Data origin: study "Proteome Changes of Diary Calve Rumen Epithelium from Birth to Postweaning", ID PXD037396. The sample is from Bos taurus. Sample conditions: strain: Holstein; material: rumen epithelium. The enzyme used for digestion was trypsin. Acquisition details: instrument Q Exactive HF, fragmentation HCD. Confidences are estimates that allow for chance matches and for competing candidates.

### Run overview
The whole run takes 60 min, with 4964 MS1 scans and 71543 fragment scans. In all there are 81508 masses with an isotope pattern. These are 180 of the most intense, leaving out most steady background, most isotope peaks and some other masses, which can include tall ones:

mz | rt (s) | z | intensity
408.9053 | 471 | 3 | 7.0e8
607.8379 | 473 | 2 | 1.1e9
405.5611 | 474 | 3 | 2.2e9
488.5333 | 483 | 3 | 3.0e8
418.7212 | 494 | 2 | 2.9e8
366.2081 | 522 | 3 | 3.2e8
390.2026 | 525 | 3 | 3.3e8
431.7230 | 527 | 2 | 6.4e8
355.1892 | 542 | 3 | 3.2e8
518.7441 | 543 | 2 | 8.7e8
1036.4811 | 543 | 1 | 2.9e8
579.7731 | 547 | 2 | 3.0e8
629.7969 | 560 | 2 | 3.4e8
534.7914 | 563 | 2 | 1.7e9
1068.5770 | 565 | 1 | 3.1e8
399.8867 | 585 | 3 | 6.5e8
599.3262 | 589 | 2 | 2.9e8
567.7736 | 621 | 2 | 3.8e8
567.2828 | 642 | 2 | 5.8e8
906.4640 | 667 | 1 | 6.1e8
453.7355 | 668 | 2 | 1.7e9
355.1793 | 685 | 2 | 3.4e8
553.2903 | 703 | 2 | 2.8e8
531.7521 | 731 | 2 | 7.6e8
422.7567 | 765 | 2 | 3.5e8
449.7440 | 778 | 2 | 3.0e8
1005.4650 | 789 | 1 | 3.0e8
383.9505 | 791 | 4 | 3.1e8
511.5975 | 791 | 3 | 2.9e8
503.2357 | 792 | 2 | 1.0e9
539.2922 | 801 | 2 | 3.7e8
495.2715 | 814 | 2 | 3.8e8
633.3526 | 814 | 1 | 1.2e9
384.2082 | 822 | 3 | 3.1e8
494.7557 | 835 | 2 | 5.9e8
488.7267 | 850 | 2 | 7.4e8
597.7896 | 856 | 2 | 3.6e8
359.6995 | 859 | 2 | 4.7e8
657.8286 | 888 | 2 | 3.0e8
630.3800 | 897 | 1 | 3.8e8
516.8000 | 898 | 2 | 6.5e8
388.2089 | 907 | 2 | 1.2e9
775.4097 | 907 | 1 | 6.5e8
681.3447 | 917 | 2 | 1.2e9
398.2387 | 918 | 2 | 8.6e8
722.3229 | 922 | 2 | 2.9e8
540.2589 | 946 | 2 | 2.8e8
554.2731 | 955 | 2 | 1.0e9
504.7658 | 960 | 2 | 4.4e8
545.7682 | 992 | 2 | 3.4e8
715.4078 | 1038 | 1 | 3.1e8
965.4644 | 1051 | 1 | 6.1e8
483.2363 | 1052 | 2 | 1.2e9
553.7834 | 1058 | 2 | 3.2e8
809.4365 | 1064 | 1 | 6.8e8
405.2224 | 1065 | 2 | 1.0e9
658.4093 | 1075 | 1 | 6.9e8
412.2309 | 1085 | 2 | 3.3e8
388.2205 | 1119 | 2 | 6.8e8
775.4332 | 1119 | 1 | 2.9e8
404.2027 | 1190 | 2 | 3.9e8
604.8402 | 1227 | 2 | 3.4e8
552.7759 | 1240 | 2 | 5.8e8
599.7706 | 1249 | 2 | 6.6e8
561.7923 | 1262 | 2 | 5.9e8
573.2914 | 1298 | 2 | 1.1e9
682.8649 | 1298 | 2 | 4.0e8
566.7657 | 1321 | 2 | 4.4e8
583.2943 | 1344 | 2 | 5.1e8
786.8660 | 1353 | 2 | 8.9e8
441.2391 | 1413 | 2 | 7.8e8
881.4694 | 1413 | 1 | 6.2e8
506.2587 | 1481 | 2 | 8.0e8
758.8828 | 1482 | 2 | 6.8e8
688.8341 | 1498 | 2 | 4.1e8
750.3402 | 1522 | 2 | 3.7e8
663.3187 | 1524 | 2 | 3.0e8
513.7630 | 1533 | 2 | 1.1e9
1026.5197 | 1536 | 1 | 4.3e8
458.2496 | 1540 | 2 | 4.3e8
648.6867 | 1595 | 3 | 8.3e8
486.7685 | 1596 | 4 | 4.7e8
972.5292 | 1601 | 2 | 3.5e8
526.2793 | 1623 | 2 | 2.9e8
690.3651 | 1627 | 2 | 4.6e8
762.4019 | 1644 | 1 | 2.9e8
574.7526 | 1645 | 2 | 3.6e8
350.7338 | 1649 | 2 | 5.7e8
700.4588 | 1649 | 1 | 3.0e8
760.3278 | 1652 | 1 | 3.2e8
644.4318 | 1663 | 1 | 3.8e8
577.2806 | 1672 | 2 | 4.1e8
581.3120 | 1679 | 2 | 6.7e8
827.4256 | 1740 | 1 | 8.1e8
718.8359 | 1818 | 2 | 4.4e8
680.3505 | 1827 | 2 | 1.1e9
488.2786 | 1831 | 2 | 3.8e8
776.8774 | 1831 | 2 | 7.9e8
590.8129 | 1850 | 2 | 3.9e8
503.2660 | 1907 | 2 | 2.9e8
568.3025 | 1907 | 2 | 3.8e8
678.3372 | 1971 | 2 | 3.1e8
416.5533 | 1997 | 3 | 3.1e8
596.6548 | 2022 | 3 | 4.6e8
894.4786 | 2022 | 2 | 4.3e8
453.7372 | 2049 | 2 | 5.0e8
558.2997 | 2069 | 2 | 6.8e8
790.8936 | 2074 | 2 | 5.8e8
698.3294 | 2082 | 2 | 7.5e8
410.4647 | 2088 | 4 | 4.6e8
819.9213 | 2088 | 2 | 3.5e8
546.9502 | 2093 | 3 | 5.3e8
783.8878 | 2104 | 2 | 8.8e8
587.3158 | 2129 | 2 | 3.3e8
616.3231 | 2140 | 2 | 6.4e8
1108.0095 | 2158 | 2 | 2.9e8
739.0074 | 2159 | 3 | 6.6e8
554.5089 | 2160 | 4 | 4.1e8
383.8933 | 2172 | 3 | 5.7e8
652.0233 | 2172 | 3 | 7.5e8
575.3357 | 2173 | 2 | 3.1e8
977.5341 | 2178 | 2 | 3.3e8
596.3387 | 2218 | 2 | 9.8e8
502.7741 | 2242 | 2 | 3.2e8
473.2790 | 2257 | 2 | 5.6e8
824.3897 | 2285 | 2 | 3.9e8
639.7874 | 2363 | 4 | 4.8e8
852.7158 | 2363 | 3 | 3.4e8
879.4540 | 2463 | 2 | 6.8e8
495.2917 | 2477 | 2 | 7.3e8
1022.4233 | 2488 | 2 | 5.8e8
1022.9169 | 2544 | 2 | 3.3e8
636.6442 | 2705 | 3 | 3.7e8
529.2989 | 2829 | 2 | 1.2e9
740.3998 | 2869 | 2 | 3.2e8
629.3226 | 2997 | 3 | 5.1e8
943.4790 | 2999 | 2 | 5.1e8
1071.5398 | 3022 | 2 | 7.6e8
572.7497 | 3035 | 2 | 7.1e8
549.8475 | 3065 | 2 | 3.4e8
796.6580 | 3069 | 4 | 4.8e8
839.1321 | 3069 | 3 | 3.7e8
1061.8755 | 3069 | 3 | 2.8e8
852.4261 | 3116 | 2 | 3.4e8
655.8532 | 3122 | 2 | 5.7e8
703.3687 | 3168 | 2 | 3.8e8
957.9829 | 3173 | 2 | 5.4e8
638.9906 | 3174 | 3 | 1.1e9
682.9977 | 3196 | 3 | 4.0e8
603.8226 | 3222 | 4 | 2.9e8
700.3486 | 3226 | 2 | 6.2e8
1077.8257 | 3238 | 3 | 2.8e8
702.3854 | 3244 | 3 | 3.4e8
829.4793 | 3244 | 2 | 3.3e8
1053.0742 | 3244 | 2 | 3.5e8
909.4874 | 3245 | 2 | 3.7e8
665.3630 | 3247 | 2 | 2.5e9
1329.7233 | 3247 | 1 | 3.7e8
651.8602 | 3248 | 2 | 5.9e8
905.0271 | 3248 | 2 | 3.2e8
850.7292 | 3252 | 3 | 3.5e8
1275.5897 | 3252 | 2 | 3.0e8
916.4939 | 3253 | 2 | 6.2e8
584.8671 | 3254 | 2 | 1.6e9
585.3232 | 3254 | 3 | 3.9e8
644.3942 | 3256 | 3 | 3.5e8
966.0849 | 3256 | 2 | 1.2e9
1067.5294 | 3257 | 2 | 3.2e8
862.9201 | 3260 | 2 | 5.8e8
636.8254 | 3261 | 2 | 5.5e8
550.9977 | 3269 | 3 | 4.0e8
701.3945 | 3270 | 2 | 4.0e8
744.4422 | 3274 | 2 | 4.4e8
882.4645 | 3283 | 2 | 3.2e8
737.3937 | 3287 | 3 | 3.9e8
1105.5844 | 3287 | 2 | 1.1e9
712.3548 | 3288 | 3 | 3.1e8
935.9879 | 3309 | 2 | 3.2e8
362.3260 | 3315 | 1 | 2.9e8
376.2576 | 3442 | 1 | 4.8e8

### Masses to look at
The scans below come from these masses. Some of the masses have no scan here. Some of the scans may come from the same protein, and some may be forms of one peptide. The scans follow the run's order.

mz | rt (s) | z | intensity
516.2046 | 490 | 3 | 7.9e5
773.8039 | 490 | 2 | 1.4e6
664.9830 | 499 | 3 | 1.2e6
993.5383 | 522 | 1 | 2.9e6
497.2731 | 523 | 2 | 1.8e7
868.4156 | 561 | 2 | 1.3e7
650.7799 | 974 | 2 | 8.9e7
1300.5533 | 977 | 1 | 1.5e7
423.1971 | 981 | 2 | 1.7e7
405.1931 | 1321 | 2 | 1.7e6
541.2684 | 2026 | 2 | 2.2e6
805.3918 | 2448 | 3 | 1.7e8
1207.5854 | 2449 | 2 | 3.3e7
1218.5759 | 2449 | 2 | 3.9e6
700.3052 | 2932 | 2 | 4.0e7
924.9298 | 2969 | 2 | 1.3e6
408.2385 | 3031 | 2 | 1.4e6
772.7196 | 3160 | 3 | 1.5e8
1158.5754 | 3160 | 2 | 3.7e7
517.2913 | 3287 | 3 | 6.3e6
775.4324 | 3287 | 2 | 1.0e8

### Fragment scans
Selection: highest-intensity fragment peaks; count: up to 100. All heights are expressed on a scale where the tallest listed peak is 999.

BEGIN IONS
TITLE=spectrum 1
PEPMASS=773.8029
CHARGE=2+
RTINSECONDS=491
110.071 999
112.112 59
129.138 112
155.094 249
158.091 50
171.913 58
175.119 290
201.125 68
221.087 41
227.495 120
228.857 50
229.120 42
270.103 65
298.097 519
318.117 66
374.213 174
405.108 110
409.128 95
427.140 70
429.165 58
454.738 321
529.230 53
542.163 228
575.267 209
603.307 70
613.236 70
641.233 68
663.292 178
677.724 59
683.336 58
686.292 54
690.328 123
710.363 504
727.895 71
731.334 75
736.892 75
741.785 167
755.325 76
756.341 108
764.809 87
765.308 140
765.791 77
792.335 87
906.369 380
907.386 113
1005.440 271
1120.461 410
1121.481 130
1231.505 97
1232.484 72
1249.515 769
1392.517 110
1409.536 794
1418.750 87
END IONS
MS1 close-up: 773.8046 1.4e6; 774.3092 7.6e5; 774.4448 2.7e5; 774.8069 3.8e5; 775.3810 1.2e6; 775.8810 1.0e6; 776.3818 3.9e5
Leading candidate: HC[Carbamidomethyl]EDVNEC[Carbamidomethyl]EAQR - 99%
Protein: Fibulin-2 (FBLN2, E1BEB4)
Peak assignments: imm(H) at 110.071; y11 at 1409.536; y10 at 1249.515; b2 at 298.097; y9 at 1120.461; y7 at 906.369; y1 at 175.119; y8 at 1005.440; b4 at 542.163; y5 at 663.292; y3 at 374.213; precursor-H2O++ isotope at 765.308; y11-NH3 at 1392.517; internal C[Carbamidomethyl]ED at 405.108; y10-H2O at 1231.505; b3-H2O at 409.128; y6 at 792.335; precursor-H2O++ at 764.809; y10-NH3 at 1232.484; a5 at 613.236; b3 at 427.140; b5 at 641.233; a2 at 270.103; y1-NH3 at 158.091

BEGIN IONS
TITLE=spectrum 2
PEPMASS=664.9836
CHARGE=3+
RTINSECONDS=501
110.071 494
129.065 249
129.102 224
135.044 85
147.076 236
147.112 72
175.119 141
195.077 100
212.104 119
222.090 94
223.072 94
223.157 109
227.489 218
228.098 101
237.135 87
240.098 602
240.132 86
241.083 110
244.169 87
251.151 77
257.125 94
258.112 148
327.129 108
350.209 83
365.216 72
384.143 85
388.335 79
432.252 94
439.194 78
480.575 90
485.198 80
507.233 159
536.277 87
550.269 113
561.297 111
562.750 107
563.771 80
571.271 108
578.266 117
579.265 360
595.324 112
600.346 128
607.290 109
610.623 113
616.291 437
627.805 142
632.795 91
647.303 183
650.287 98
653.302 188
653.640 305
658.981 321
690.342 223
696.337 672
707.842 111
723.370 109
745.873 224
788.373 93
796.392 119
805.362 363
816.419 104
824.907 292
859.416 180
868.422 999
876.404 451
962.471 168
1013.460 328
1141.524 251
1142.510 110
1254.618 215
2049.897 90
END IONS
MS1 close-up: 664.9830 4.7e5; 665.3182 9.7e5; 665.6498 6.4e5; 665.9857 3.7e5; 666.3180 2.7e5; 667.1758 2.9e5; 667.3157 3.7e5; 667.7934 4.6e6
Leading candidate: EQSGTVHLQHADEEREK - 99%
Protein: Nuclear pore glycoprotein p62 (NUP62, A0A3Q1M9H9)
Peak assignments: y15++ at 868.422; y11++ at 696.337; b2-H2O at 240.098; imm(H) at 110.071; y7 at 876.404; y6 at 805.362; y8 at 1013.460; precursor-H2O+++ at 658.981; y14++ at 824.907; y9 at 1141.524; y1-H2O at 129.102; y12++ at 745.873; y5 at 690.342; y10 at 1254.618; y15-H2O++ at 859.416; b9-H2O at 962.471; y8++ at 507.233; b2 at 258.112; y10++ at 627.805; y13++ at 796.392; b10-H2O++ at 550.269; y4 at 561.297; b2-NH3 at 241.083; b3-H2O at 327.129; y9++ at 571.271; y9-NH3++ at 562.750; y3 at 432.252; internal VH at 237.135; b5-H2O at 485.198; internal HL at 251.151; y1 at 147.112

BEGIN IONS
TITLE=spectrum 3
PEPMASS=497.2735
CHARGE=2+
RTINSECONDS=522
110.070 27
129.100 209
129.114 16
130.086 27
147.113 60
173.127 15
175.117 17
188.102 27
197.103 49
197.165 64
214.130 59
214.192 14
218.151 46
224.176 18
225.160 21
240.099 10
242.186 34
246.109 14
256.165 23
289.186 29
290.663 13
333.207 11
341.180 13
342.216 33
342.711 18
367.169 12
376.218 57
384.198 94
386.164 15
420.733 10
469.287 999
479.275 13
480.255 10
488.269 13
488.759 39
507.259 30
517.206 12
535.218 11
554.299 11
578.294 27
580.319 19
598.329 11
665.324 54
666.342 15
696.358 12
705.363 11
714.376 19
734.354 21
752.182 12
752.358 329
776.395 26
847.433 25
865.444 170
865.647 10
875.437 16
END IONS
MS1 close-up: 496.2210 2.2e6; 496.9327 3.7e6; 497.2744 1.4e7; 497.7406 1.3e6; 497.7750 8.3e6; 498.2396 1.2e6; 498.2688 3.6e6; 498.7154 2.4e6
Leading candidate: KLSSAMSAAK - 99%
Protein: Malate dehydrogenase, cytoplasmic (MDH1, Q3T145)
Peak assignments: y8 at 752.358; y9 at 865.444; y1 at 147.113; y4 at 376.218; y7 at 665.324; y2 at 218.151; precursor-NH3++ at 488.759; b2 at 242.186; y5 at 507.259; y3 at 289.186; y1-NH3 at 130.086; y6 at 578.294; b8 at 776.395; b9 at 847.433; y8-H2O at 734.354; b2-NH3 at 225.160; b2-H2O at 224.176; a2 at 214.192; internal SSA at 246.109; precursor-H2O++ at 488.269; b7 at 705.363

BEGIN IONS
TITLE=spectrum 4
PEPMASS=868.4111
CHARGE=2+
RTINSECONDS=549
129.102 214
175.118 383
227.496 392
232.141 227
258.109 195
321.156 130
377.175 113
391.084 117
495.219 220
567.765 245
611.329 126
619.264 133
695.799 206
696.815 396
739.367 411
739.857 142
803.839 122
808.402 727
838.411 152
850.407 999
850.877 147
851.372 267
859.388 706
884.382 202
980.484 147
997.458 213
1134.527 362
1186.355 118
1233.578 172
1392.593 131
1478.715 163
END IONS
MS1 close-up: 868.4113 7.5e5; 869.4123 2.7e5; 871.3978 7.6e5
Compared with scan 2, this peptide measures about 257.12 Da lighter. The peaks in common include that scan's b2. Shifted by that mass, divided by the ion's charge: scan 2's y11++ to 567.765 (y9++ here), y15++ to 739.857 (y13++ here).
Leading candidate: EQSGTVHLQHADEER - 90%
Protein: Nuclear pore glycoprotein p62 (NUP62, A0A3Q1M9H9)
Peak assignments: precursor-H2O++ at 859.388; y1 at 175.118; y9 at 1134.527; y9++ at 567.765; y8 at 997.458; y7 at 884.382; b2 at 258.109; y10 at 1233.578; y13 at 1478.715; b9 at 980.484; y13++ at 739.857; y5 at 619.264

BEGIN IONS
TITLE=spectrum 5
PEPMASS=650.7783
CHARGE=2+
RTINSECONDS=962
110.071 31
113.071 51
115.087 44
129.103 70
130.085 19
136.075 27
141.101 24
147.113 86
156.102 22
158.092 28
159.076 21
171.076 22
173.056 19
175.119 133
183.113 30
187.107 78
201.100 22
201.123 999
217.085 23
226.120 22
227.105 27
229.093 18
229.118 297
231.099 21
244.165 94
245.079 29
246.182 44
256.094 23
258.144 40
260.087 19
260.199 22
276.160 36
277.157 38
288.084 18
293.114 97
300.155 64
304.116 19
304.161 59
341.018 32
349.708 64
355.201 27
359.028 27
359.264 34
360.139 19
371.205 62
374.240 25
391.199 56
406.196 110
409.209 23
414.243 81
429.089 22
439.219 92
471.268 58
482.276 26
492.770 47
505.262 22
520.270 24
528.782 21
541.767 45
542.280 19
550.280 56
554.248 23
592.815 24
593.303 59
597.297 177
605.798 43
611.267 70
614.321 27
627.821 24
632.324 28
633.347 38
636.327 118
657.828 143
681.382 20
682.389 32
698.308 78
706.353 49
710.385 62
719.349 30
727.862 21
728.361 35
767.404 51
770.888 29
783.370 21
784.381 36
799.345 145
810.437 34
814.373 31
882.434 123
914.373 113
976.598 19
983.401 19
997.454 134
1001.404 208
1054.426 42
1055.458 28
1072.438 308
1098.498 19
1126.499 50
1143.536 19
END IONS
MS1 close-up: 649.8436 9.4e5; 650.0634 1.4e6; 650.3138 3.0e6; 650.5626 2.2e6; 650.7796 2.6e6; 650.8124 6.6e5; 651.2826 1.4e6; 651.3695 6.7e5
Leading candidate: DIASDTSGDYEK - 99%
Protein: Annexin A1 (ANXA1, P46193)
Peak assignments: a2 at 201.123; y10 at 1072.438; b2 at 229.118; y9 at 1001.404; y7 at 799.345; y8 at 914.373; internal YE at 293.114; y3 at 439.219; y1 at 147.113; y1-H2O at 129.103; y5 at 611.267; b3 at 300.155; y10-H2O at 1054.426; y2-H2O at 258.144; imm(Y) at 136.075; y4 at 554.248; internal AS at 159.076; y9-H2O at 983.401; internal SDT at 304.116; internal SGD at 260.087; internal GD at 173.056; y1-NH3 at 130.085

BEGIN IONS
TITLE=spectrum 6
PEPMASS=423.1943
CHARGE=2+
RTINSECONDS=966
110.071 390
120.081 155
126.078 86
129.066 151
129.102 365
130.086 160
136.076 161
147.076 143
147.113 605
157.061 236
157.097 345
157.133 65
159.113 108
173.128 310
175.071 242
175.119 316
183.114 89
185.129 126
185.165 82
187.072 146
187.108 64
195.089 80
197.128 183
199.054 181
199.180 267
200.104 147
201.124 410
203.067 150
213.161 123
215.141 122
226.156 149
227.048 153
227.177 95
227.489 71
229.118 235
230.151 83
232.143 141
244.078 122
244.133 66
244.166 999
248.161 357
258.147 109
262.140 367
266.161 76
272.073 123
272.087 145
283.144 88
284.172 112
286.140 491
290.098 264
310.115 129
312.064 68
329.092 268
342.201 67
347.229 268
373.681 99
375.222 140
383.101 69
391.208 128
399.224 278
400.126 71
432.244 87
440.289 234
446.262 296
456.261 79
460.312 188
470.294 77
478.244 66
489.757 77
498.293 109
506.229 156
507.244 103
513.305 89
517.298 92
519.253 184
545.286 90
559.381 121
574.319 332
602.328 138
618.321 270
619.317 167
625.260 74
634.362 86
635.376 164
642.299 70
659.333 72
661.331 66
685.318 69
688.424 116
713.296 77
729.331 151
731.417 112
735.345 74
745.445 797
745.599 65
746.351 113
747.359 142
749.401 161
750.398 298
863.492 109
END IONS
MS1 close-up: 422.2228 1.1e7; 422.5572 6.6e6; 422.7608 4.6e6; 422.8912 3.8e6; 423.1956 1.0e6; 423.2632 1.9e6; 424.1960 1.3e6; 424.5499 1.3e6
Leading candidate: C[Carbamidomethyl]Q[Ammonia-loss]GAALDK - 90%
Protein: Malate dehydrogenase, cytoplasmic (MDH1, Q3T145)
Peak assignments: y1 at 147.113; y2 at 262.140; y1-H2O at 129.102; y6 at 574.319; y4 at 446.262; b3 at 329.092; y1-NH3 at 130.086; y3 at 375.222; b2 at 272.073; a2 at 244.078; y5 at 517.298; b4 at 400.126; b4-NH3 at 383.101; b3-NH3 at 312.064; y2-H2O at 244.133

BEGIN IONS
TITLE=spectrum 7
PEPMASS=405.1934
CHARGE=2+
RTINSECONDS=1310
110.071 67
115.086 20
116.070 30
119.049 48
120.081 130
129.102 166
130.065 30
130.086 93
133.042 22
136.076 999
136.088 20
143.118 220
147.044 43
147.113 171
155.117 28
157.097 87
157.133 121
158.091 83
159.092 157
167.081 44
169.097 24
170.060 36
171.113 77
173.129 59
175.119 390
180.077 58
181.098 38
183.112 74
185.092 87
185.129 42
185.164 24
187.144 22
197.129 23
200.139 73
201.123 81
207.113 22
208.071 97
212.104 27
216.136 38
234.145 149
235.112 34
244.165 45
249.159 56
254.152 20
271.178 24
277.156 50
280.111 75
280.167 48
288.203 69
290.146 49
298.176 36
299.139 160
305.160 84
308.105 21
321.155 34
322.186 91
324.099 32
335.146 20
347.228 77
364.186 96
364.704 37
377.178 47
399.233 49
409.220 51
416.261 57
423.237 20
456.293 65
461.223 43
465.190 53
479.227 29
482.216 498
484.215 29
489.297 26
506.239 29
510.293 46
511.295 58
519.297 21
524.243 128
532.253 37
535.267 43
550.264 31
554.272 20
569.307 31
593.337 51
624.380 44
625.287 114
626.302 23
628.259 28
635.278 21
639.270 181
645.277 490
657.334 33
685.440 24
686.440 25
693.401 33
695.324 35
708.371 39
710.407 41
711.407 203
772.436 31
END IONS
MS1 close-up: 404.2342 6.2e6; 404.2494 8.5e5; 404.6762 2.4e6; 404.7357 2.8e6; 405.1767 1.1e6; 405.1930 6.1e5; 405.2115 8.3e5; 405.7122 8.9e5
Leading candidate: GLDFSDR - 98%
Protein: Dynactin subunit 2 (DCTN2, Q3ZCF0)
Peak assignments: y1 at 175.119; a2 at 143.118; y5 at 639.270; imm(F) at 120.081; y4 at 524.243; y1-NH3 at 158.091; b2 at 171.113; y2 at 290.146; y3 at 377.178; y4-H2O at 506.239

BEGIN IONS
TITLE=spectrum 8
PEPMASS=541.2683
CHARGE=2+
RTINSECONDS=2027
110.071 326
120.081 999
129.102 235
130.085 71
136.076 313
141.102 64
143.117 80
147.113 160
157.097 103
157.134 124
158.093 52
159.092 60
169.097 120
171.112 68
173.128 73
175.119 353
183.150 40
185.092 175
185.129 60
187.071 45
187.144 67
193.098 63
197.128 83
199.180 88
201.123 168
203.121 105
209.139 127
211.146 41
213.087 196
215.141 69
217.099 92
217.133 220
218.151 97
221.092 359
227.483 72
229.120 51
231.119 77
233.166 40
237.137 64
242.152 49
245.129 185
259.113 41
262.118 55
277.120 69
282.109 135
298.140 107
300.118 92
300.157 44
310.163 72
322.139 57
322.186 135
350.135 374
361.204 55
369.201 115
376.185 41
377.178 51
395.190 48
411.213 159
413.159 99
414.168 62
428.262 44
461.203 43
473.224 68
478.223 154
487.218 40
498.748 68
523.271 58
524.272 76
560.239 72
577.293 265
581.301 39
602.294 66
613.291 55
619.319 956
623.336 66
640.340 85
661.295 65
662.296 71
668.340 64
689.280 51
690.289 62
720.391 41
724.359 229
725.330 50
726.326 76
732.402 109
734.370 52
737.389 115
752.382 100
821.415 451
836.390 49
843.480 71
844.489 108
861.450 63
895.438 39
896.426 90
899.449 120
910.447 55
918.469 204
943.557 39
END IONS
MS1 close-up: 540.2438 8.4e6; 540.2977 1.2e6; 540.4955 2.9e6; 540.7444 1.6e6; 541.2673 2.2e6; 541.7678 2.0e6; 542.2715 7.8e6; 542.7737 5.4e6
Leading candidate: YGEIPAEFR - 99%
Protein: Elongation factor G, mitochondrial (GFM1, A0AAA9TGR1)
Peak assignments: imm(F) at 120.081; y5 at 619.319; b3 at 350.135; b2 at 221.092; y1 at 175.119; imm(Y) at 136.076; y8 at 918.469; y2 at 322.186; y6 at 732.402; internal PAE at 298.140; y5++ at 310.163; y5-NH3 at 602.294; y7 at 861.450; a2 at 193.098; a3 at 322.139; b6-H2O at 613.291; y1-NH3 at 158.093; internal GEI at 300.157

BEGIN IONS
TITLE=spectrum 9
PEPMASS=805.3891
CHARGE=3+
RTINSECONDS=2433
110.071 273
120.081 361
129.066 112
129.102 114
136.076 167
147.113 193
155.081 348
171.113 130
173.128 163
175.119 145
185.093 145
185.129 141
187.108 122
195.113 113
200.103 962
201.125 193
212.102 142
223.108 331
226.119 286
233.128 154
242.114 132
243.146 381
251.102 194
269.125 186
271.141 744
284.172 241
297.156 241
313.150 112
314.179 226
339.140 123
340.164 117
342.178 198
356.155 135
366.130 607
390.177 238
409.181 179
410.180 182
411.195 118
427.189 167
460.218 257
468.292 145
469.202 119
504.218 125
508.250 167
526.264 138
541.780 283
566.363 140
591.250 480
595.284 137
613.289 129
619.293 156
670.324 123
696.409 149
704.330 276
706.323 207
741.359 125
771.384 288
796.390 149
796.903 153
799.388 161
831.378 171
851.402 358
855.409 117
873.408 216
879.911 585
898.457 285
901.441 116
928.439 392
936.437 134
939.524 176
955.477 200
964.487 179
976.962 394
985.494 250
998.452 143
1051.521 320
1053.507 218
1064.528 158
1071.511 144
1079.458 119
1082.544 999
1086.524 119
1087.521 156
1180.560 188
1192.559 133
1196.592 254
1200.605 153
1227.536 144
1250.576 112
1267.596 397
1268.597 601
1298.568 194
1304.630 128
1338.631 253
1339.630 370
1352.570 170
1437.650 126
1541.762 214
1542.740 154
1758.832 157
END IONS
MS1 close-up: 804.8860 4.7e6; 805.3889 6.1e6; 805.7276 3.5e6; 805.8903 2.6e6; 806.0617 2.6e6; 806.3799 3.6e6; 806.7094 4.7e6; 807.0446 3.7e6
Leading candidate: GGPGSAVSPYPTFNPSSDVEALHK - 99%
Protein: Annexin A1 (ANXA1, P46193)
Peak assignments: y10 at 1082.544; imm(F) at 120.081; y14++ at 771.384; y8 at 898.457; y10++ at 541.780; imm(H) at 110.071; internal PTFN at 460.218; y11 at 1196.592; y9 at 985.494; y2 at 284.172; b12-H2O at 1053.507; b10 at 873.408; y14 at 1541.762; y1 at 147.113; b4 at 269.125; b6-H2O at 409.181; b7-H2O at 508.250; imm(Y) at 136.076; b6 at 427.189; precursor-H2O+++ at 799.388; y10-H2O at 1064.528; y6 at 696.409; y4 at 468.292; b12 at 1071.511; b3 at 212.102; b7 at 526.264; b8-H2O at 595.284; b5 at 356.155; y17-NH3++ at 936.437; internal PGS at 242.114; b8 at 613.289; b10-H2O at 855.409; y16++ at 901.441; y1-H2O at 129.102; internal PGSA at 313.150
Likely also present: AGAAASESLFISNHAY, 2+, precursor 804.88. Ions: b2 at 129.066; b3 at 200.103; b4 at 271.141; b5 at 342.178; y3 at 390.177; y4 at 504.218; y5 at 591.250; y7 at 851.402; y8 at 964.487; y9 at 1051.521; y10 at 1180.560; y11 at 1267.596; y12 at 1338.631

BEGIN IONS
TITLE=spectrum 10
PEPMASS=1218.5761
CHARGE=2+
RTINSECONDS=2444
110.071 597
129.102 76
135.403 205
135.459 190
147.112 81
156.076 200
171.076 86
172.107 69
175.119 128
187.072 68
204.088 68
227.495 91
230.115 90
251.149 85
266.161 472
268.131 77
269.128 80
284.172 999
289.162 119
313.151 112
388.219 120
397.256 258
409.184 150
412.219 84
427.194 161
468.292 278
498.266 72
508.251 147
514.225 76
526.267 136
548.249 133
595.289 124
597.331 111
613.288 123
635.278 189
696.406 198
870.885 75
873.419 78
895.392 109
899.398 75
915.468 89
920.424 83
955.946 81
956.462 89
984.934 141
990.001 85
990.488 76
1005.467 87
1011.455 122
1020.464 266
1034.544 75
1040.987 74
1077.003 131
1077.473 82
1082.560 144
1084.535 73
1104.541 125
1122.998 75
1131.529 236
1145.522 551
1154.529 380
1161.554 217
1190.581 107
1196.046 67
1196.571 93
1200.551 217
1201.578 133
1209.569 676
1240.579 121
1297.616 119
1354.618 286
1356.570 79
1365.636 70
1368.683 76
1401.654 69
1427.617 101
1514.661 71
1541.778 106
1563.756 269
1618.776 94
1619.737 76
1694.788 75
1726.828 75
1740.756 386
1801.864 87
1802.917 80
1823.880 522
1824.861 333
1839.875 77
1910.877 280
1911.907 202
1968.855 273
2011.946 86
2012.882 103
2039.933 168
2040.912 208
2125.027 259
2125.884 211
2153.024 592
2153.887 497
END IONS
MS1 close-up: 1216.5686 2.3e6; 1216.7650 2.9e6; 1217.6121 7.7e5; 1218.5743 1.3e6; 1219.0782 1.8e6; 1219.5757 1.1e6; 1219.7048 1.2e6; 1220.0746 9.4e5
Leading candidate: no reliable match

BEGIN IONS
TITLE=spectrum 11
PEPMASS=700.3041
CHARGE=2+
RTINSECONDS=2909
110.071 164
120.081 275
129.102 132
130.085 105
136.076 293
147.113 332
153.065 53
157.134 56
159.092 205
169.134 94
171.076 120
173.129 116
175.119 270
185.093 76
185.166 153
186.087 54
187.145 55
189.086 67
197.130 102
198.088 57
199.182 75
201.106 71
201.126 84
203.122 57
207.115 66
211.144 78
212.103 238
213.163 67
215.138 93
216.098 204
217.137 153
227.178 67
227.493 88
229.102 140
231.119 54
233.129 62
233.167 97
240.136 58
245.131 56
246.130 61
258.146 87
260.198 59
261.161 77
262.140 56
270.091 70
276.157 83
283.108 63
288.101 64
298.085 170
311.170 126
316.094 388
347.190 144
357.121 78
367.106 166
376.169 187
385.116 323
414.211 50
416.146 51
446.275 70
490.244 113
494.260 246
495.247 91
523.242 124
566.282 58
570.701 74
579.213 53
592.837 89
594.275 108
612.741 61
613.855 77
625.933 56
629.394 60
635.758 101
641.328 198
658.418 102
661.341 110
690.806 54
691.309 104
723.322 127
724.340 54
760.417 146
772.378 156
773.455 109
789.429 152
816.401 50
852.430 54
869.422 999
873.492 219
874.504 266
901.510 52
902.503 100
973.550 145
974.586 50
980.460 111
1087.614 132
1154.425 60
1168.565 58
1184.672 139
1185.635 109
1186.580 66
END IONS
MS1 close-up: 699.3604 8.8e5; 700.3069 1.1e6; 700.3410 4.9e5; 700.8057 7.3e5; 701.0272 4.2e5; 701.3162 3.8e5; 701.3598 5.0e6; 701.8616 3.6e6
Leading candidate: C[Pyro-carbamidomethyl]ATSQPMFFAEK - 70%
Protein: Annexin A1 (ANXA1, P46193), if the peptide is right
Peak assignments: y7 at 869.422; b3 at 316.094; y1 at 147.113; b4-H2O at 385.116; imm(F) at 120.081; y4 at 494.260; y5 at 641.328; internal PMF at 376.169; b3-H2O at 298.085; y6 at 772.378; y3 at 347.190; y1-H2O at 129.102; y8-H2O++ at 490.244; y8-NH3 at 980.460; internal PMFFA at 594.275; y1-NH3 at 130.085; precursor-H2O++ at 691.309; y2-H2O at 258.146; y2 at 276.157; a3 at 288.101

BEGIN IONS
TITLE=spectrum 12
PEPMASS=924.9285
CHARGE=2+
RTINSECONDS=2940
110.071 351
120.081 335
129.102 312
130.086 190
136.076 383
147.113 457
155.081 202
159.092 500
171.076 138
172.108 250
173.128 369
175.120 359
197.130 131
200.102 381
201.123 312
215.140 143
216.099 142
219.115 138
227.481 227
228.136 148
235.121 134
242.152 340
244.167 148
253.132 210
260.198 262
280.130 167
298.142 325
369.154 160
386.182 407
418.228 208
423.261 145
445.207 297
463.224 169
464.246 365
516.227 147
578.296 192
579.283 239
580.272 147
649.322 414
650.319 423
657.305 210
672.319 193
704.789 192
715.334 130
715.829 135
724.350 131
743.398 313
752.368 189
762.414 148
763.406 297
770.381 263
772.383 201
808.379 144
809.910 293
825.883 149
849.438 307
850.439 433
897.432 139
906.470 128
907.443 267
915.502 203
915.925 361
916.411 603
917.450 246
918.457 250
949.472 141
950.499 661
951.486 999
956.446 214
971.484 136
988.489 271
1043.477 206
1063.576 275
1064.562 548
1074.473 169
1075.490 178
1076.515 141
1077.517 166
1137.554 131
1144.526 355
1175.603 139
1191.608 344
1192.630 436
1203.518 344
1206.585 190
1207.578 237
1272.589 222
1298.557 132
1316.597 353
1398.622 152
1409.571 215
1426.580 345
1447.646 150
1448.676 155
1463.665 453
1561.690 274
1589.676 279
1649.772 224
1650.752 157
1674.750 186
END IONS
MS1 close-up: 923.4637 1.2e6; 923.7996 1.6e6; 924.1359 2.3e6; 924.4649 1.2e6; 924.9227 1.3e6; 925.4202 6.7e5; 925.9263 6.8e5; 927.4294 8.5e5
Leading candidate: QAWFIENEEQEYIK with a sodium ion in place of a proton (+21.982 Da) (unlocalised) - 90%
Protein: Annexin A1 (ANXA1, P46193)
Peak assignments: precursor-NH3++ at 916.411; imm(W) at 159.092; y1 at 147.113; y11 at 1463.665; b3 at 386.182; imm(Y) at 136.076; b2 at 200.102; precursor-H2O++ at 915.925; y10 at 1316.597; b11 at 1426.580; y9 at 1203.518; imm(F) at 120.081; y1-H2O at 129.102; b12 at 1589.676; y2 at 260.198; a2 at 172.108; y12 at 1649.772; b11-NH3 at 1409.571; y1-NH3 at 130.086; y8 at 1074.473; b3-NH3 at 369.154; b4-NH3 at 516.227; y3 at 423.261

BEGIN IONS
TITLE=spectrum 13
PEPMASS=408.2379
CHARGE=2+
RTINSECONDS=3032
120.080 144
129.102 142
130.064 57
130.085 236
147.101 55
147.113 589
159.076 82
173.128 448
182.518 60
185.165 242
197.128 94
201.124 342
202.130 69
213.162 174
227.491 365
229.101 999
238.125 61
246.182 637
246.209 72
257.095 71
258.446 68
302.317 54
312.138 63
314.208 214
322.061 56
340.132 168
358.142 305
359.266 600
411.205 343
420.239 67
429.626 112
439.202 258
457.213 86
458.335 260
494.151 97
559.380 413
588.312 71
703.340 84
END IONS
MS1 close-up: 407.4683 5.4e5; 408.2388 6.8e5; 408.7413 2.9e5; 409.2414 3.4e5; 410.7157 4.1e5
Leading candidate: C[Pyro-carbamidomethyl]LTVIVK - 75%
Protein: Annexin A1 (ANXA1, P46193), if the peptide is right
Peak assignments: a2 at 229.101; y2 at 246.182; y3 at 359.266; y1 at 147.113; internal TV-CO at 173.128; y5 at 559.380; internal TV at 201.124; b3 at 358.142; y4 at 458.335; b4-H2O at 439.202; internal VI-CO at 185.165; y1-NH3 at 130.085; internal LTV at 314.208; internal VI at 213.162; b3-H2O at 340.132; y1-H2O at 129.102; b4 at 457.213; b2 at 257.095

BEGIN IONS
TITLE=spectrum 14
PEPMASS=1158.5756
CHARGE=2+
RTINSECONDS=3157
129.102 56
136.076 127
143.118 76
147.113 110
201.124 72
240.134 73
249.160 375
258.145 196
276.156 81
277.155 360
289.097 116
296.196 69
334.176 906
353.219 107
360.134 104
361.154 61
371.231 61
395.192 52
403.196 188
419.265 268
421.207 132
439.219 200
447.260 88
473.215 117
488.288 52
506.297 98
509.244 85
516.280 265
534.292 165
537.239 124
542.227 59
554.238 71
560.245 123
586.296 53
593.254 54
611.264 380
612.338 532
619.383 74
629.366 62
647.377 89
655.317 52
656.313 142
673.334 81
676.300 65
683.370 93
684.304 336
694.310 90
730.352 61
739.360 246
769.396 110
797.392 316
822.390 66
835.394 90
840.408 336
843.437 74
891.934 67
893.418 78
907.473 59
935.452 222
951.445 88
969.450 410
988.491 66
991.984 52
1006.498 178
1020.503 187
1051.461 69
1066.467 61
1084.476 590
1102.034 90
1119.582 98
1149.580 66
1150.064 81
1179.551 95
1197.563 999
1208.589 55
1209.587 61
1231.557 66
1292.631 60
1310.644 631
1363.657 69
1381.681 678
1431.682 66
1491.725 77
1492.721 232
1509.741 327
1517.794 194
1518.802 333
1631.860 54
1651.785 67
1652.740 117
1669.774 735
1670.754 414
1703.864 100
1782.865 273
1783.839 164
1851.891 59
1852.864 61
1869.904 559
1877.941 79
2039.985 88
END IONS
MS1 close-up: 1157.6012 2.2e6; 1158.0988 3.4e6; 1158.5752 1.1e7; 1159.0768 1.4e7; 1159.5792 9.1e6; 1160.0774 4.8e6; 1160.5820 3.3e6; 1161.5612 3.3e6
Leading candidate: LYGISLC[Carbamidomethyl]QAILDETKGDYEK - 99%
Protein: Annexin A1 (ANXA1, P46193)
Peak assignments: y10 at 1197.563; b3 at 334.176; y14 at 1669.774; y12 at 1381.681; y11 at 1310.644; y9 at 1084.476; y16 at 1869.904; y8 at 969.450; y5 at 611.264; a2 at 249.160; b2 at 277.155; y7 at 840.408; y13 at 1509.741; y15 at 1782.865; a4 at 419.265; b5-H2O at 516.280; y6 at 739.360; y13-NH3 at 1492.721; b8 at 935.452; y3 at 439.219; y2-H2O at 258.145; y18++ at 1020.503; b9 at 1006.498; b5 at 534.292; y3-H2O at 421.207; imm(Y) at 136.076; y14-NH3 at 1652.740; internal LC[Carbamidomethyl]QA at 473.215; internal C[Carbamidomethyl]Q at 289.097; y1 at 147.113; internal C[Carbamidomethyl]QA at 360.134; b10 at 1119.582; a5 at 506.297; y10-H2O at 1179.551; y19++ at 1102.034; y14++ at 835.394; b6 at 647.377; b4 at 447.260; y8-H2O at 951.445; y18 at 2039.985; precursor-NH3++ at 1150.064; y2 at 276.156; b17 at 1877.941; y13-H2O at 1491.725; a6 at 619.383; internal IS at 201.124; y4 at 554.238; y12-H2O at 1363.657; y15++ at 891.934; y14-H2O at 1651.785; precursor-H2O++ at 1149.580; y7-H2O at 822.390; b9-H2O at 988.491; b6-H2O at 629.366; y9-H2O at 1066.467; y16-NH3 at 1852.864; internal GISL at 371.231; internal SLC[Carbamidomethyl] at 361.154; y11-H2O at 1292.631; a8 at 907.473; y16-H2O at 1851.891; y1-H2O at 129.102; y5-H2O at 593.254; y17++ at 991.984

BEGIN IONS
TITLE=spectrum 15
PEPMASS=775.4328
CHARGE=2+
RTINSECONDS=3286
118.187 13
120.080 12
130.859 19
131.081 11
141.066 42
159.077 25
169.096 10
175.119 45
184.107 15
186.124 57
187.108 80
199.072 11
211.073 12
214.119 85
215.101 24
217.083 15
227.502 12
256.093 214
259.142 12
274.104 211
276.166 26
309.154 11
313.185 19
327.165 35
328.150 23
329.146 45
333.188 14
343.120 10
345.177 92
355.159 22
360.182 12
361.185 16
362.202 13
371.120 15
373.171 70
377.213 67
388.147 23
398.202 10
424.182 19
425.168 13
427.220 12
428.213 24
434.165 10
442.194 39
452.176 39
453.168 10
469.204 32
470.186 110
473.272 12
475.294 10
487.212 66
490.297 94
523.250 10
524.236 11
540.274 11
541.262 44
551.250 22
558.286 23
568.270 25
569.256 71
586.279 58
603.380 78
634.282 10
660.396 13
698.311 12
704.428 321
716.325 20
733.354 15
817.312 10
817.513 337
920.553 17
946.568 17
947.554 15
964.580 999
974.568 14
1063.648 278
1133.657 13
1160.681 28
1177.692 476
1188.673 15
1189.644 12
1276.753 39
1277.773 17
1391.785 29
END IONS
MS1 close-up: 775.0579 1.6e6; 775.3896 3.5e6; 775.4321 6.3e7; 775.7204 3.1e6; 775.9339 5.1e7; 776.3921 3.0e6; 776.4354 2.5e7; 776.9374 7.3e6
Leading candidate: GTDVNVFITILTTR - 99%
Protein: Annexin A1 (ANXA1, P46193)
Peak assignments: y8 at 964.580; y10 at 1177.692; y7 at 817.513; y6 at 704.428; y9 at 1063.648; b3-H2O at 256.093; b3 at 274.104; b5-NH3 at 470.186; y4 at 490.297; a4 at 345.177; internal VN at 214.119; internal DV-CO at 187.108; y5 at 603.380; b6-NH3 at 569.256; b4 at 373.171; y3 at 377.213; b5 at 487.212; b6 at 586.279; internal VN-CO at 186.124; internal DVN at 329.146; y1 at 175.119; b2-H2O at 141.066; y11 at 1276.753; b5-H2O at 469.204; y12 at 1391.785; y2 at 276.166; b6-H2O at 568.270; b2 at 159.077; internal DV at 215.101; internal DVNV at 428.213; a6 at 558.286; b4-H2O at 355.159; b7-NH3 at 716.325; internal VNV at 313.185; y8-H2O at 946.568; internal NVF at 361.185; b7 at 733.354; internal TD at 217.083; y8-NH3 at 947.554; y2-NH3 at 259.142; y4-NH3 at 473.272; imm(F) at 120.080; a2 at 131.081; internal TD-H2O at 199.072; internal FITI at 475.294

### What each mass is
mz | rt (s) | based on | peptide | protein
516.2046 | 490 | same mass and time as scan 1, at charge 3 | HC[Carbamidomethyl]EDVNEC[Carbamidomethyl]EAQR | FBLN2
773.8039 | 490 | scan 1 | HC[Carbamidomethyl]EDVNEC[Carbamidomethyl]EAQR | FBLN2
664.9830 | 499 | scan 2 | EQSGTVHLQHADEEREK | NUP62
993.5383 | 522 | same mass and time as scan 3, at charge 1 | KLSSAMSAAK | MDH1
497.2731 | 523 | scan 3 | KLSSAMSAAK | MDH1
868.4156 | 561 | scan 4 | EQSGTVHLQHADEER | NUP62
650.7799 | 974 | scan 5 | DIASDTSGDYEK | ANXA1
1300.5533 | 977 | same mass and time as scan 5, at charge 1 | DIASDTSGDYEK | ANXA1
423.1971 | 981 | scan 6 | C[Carbamidomethyl]Q[Ammonia-loss]GAALDK | MDH1
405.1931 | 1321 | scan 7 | GLDFSDR | DCTN2
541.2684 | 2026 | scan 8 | YGEIPAEFR | GFM1
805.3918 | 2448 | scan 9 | GGPGSAVSPYPTFNPSSDVEALHK | ANXA1
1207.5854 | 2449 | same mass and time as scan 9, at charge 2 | GGPGSAVSPYPTFNPSSDVEALHK | ANXA1
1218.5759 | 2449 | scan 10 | unlabelled | -
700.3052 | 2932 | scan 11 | C[Pyro-carbamidomethyl]ATSQPMFFAEK (uncertain) | ANXA1, if the peptide is right
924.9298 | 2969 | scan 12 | QAWFIENEEQEYIK plus a sodium ion in place of a proton (+21.982 Da), site not determined | ANXA1
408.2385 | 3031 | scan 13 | C[Pyro-carbamidomethyl]LTVIVK (uncertain) | ANXA1, if the peptide is right
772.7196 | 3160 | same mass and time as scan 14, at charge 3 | LYGISLC[Carbamidomethyl]QAILDETKGDYEK | ANXA1
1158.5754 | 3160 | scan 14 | LYGISLC[Carbamidomethyl]QAILDETKGDYEK | ANXA1
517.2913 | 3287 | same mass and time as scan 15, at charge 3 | GTDVNVFITILTTR | ANXA1
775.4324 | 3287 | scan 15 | GTDVNVFITILTTR | ANXA1

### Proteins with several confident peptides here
- Scans 2 and 4: 2 peptides of Nuclear pore glycoprotein p62 (NUP62, A0A3Q1M9H9). These scans cover residues 414-430 of its 520 residues.
- Scans 3 and 6: 2 peptides of Malate dehydrogenase, cytoplasmic (MDH1, Q3T145). These scans cover residues 111-118 and 239-248 of its 334 residues.
- Scans 5, 9, 12, 14 and 15: 5 peptides of Annexin A1 (ANXA1, P46193). These scans cover residues 10-23, 30-53, 167-178, 215-228 and 318-337 of its 346 residues. Scans 11 and 13 may belong here too.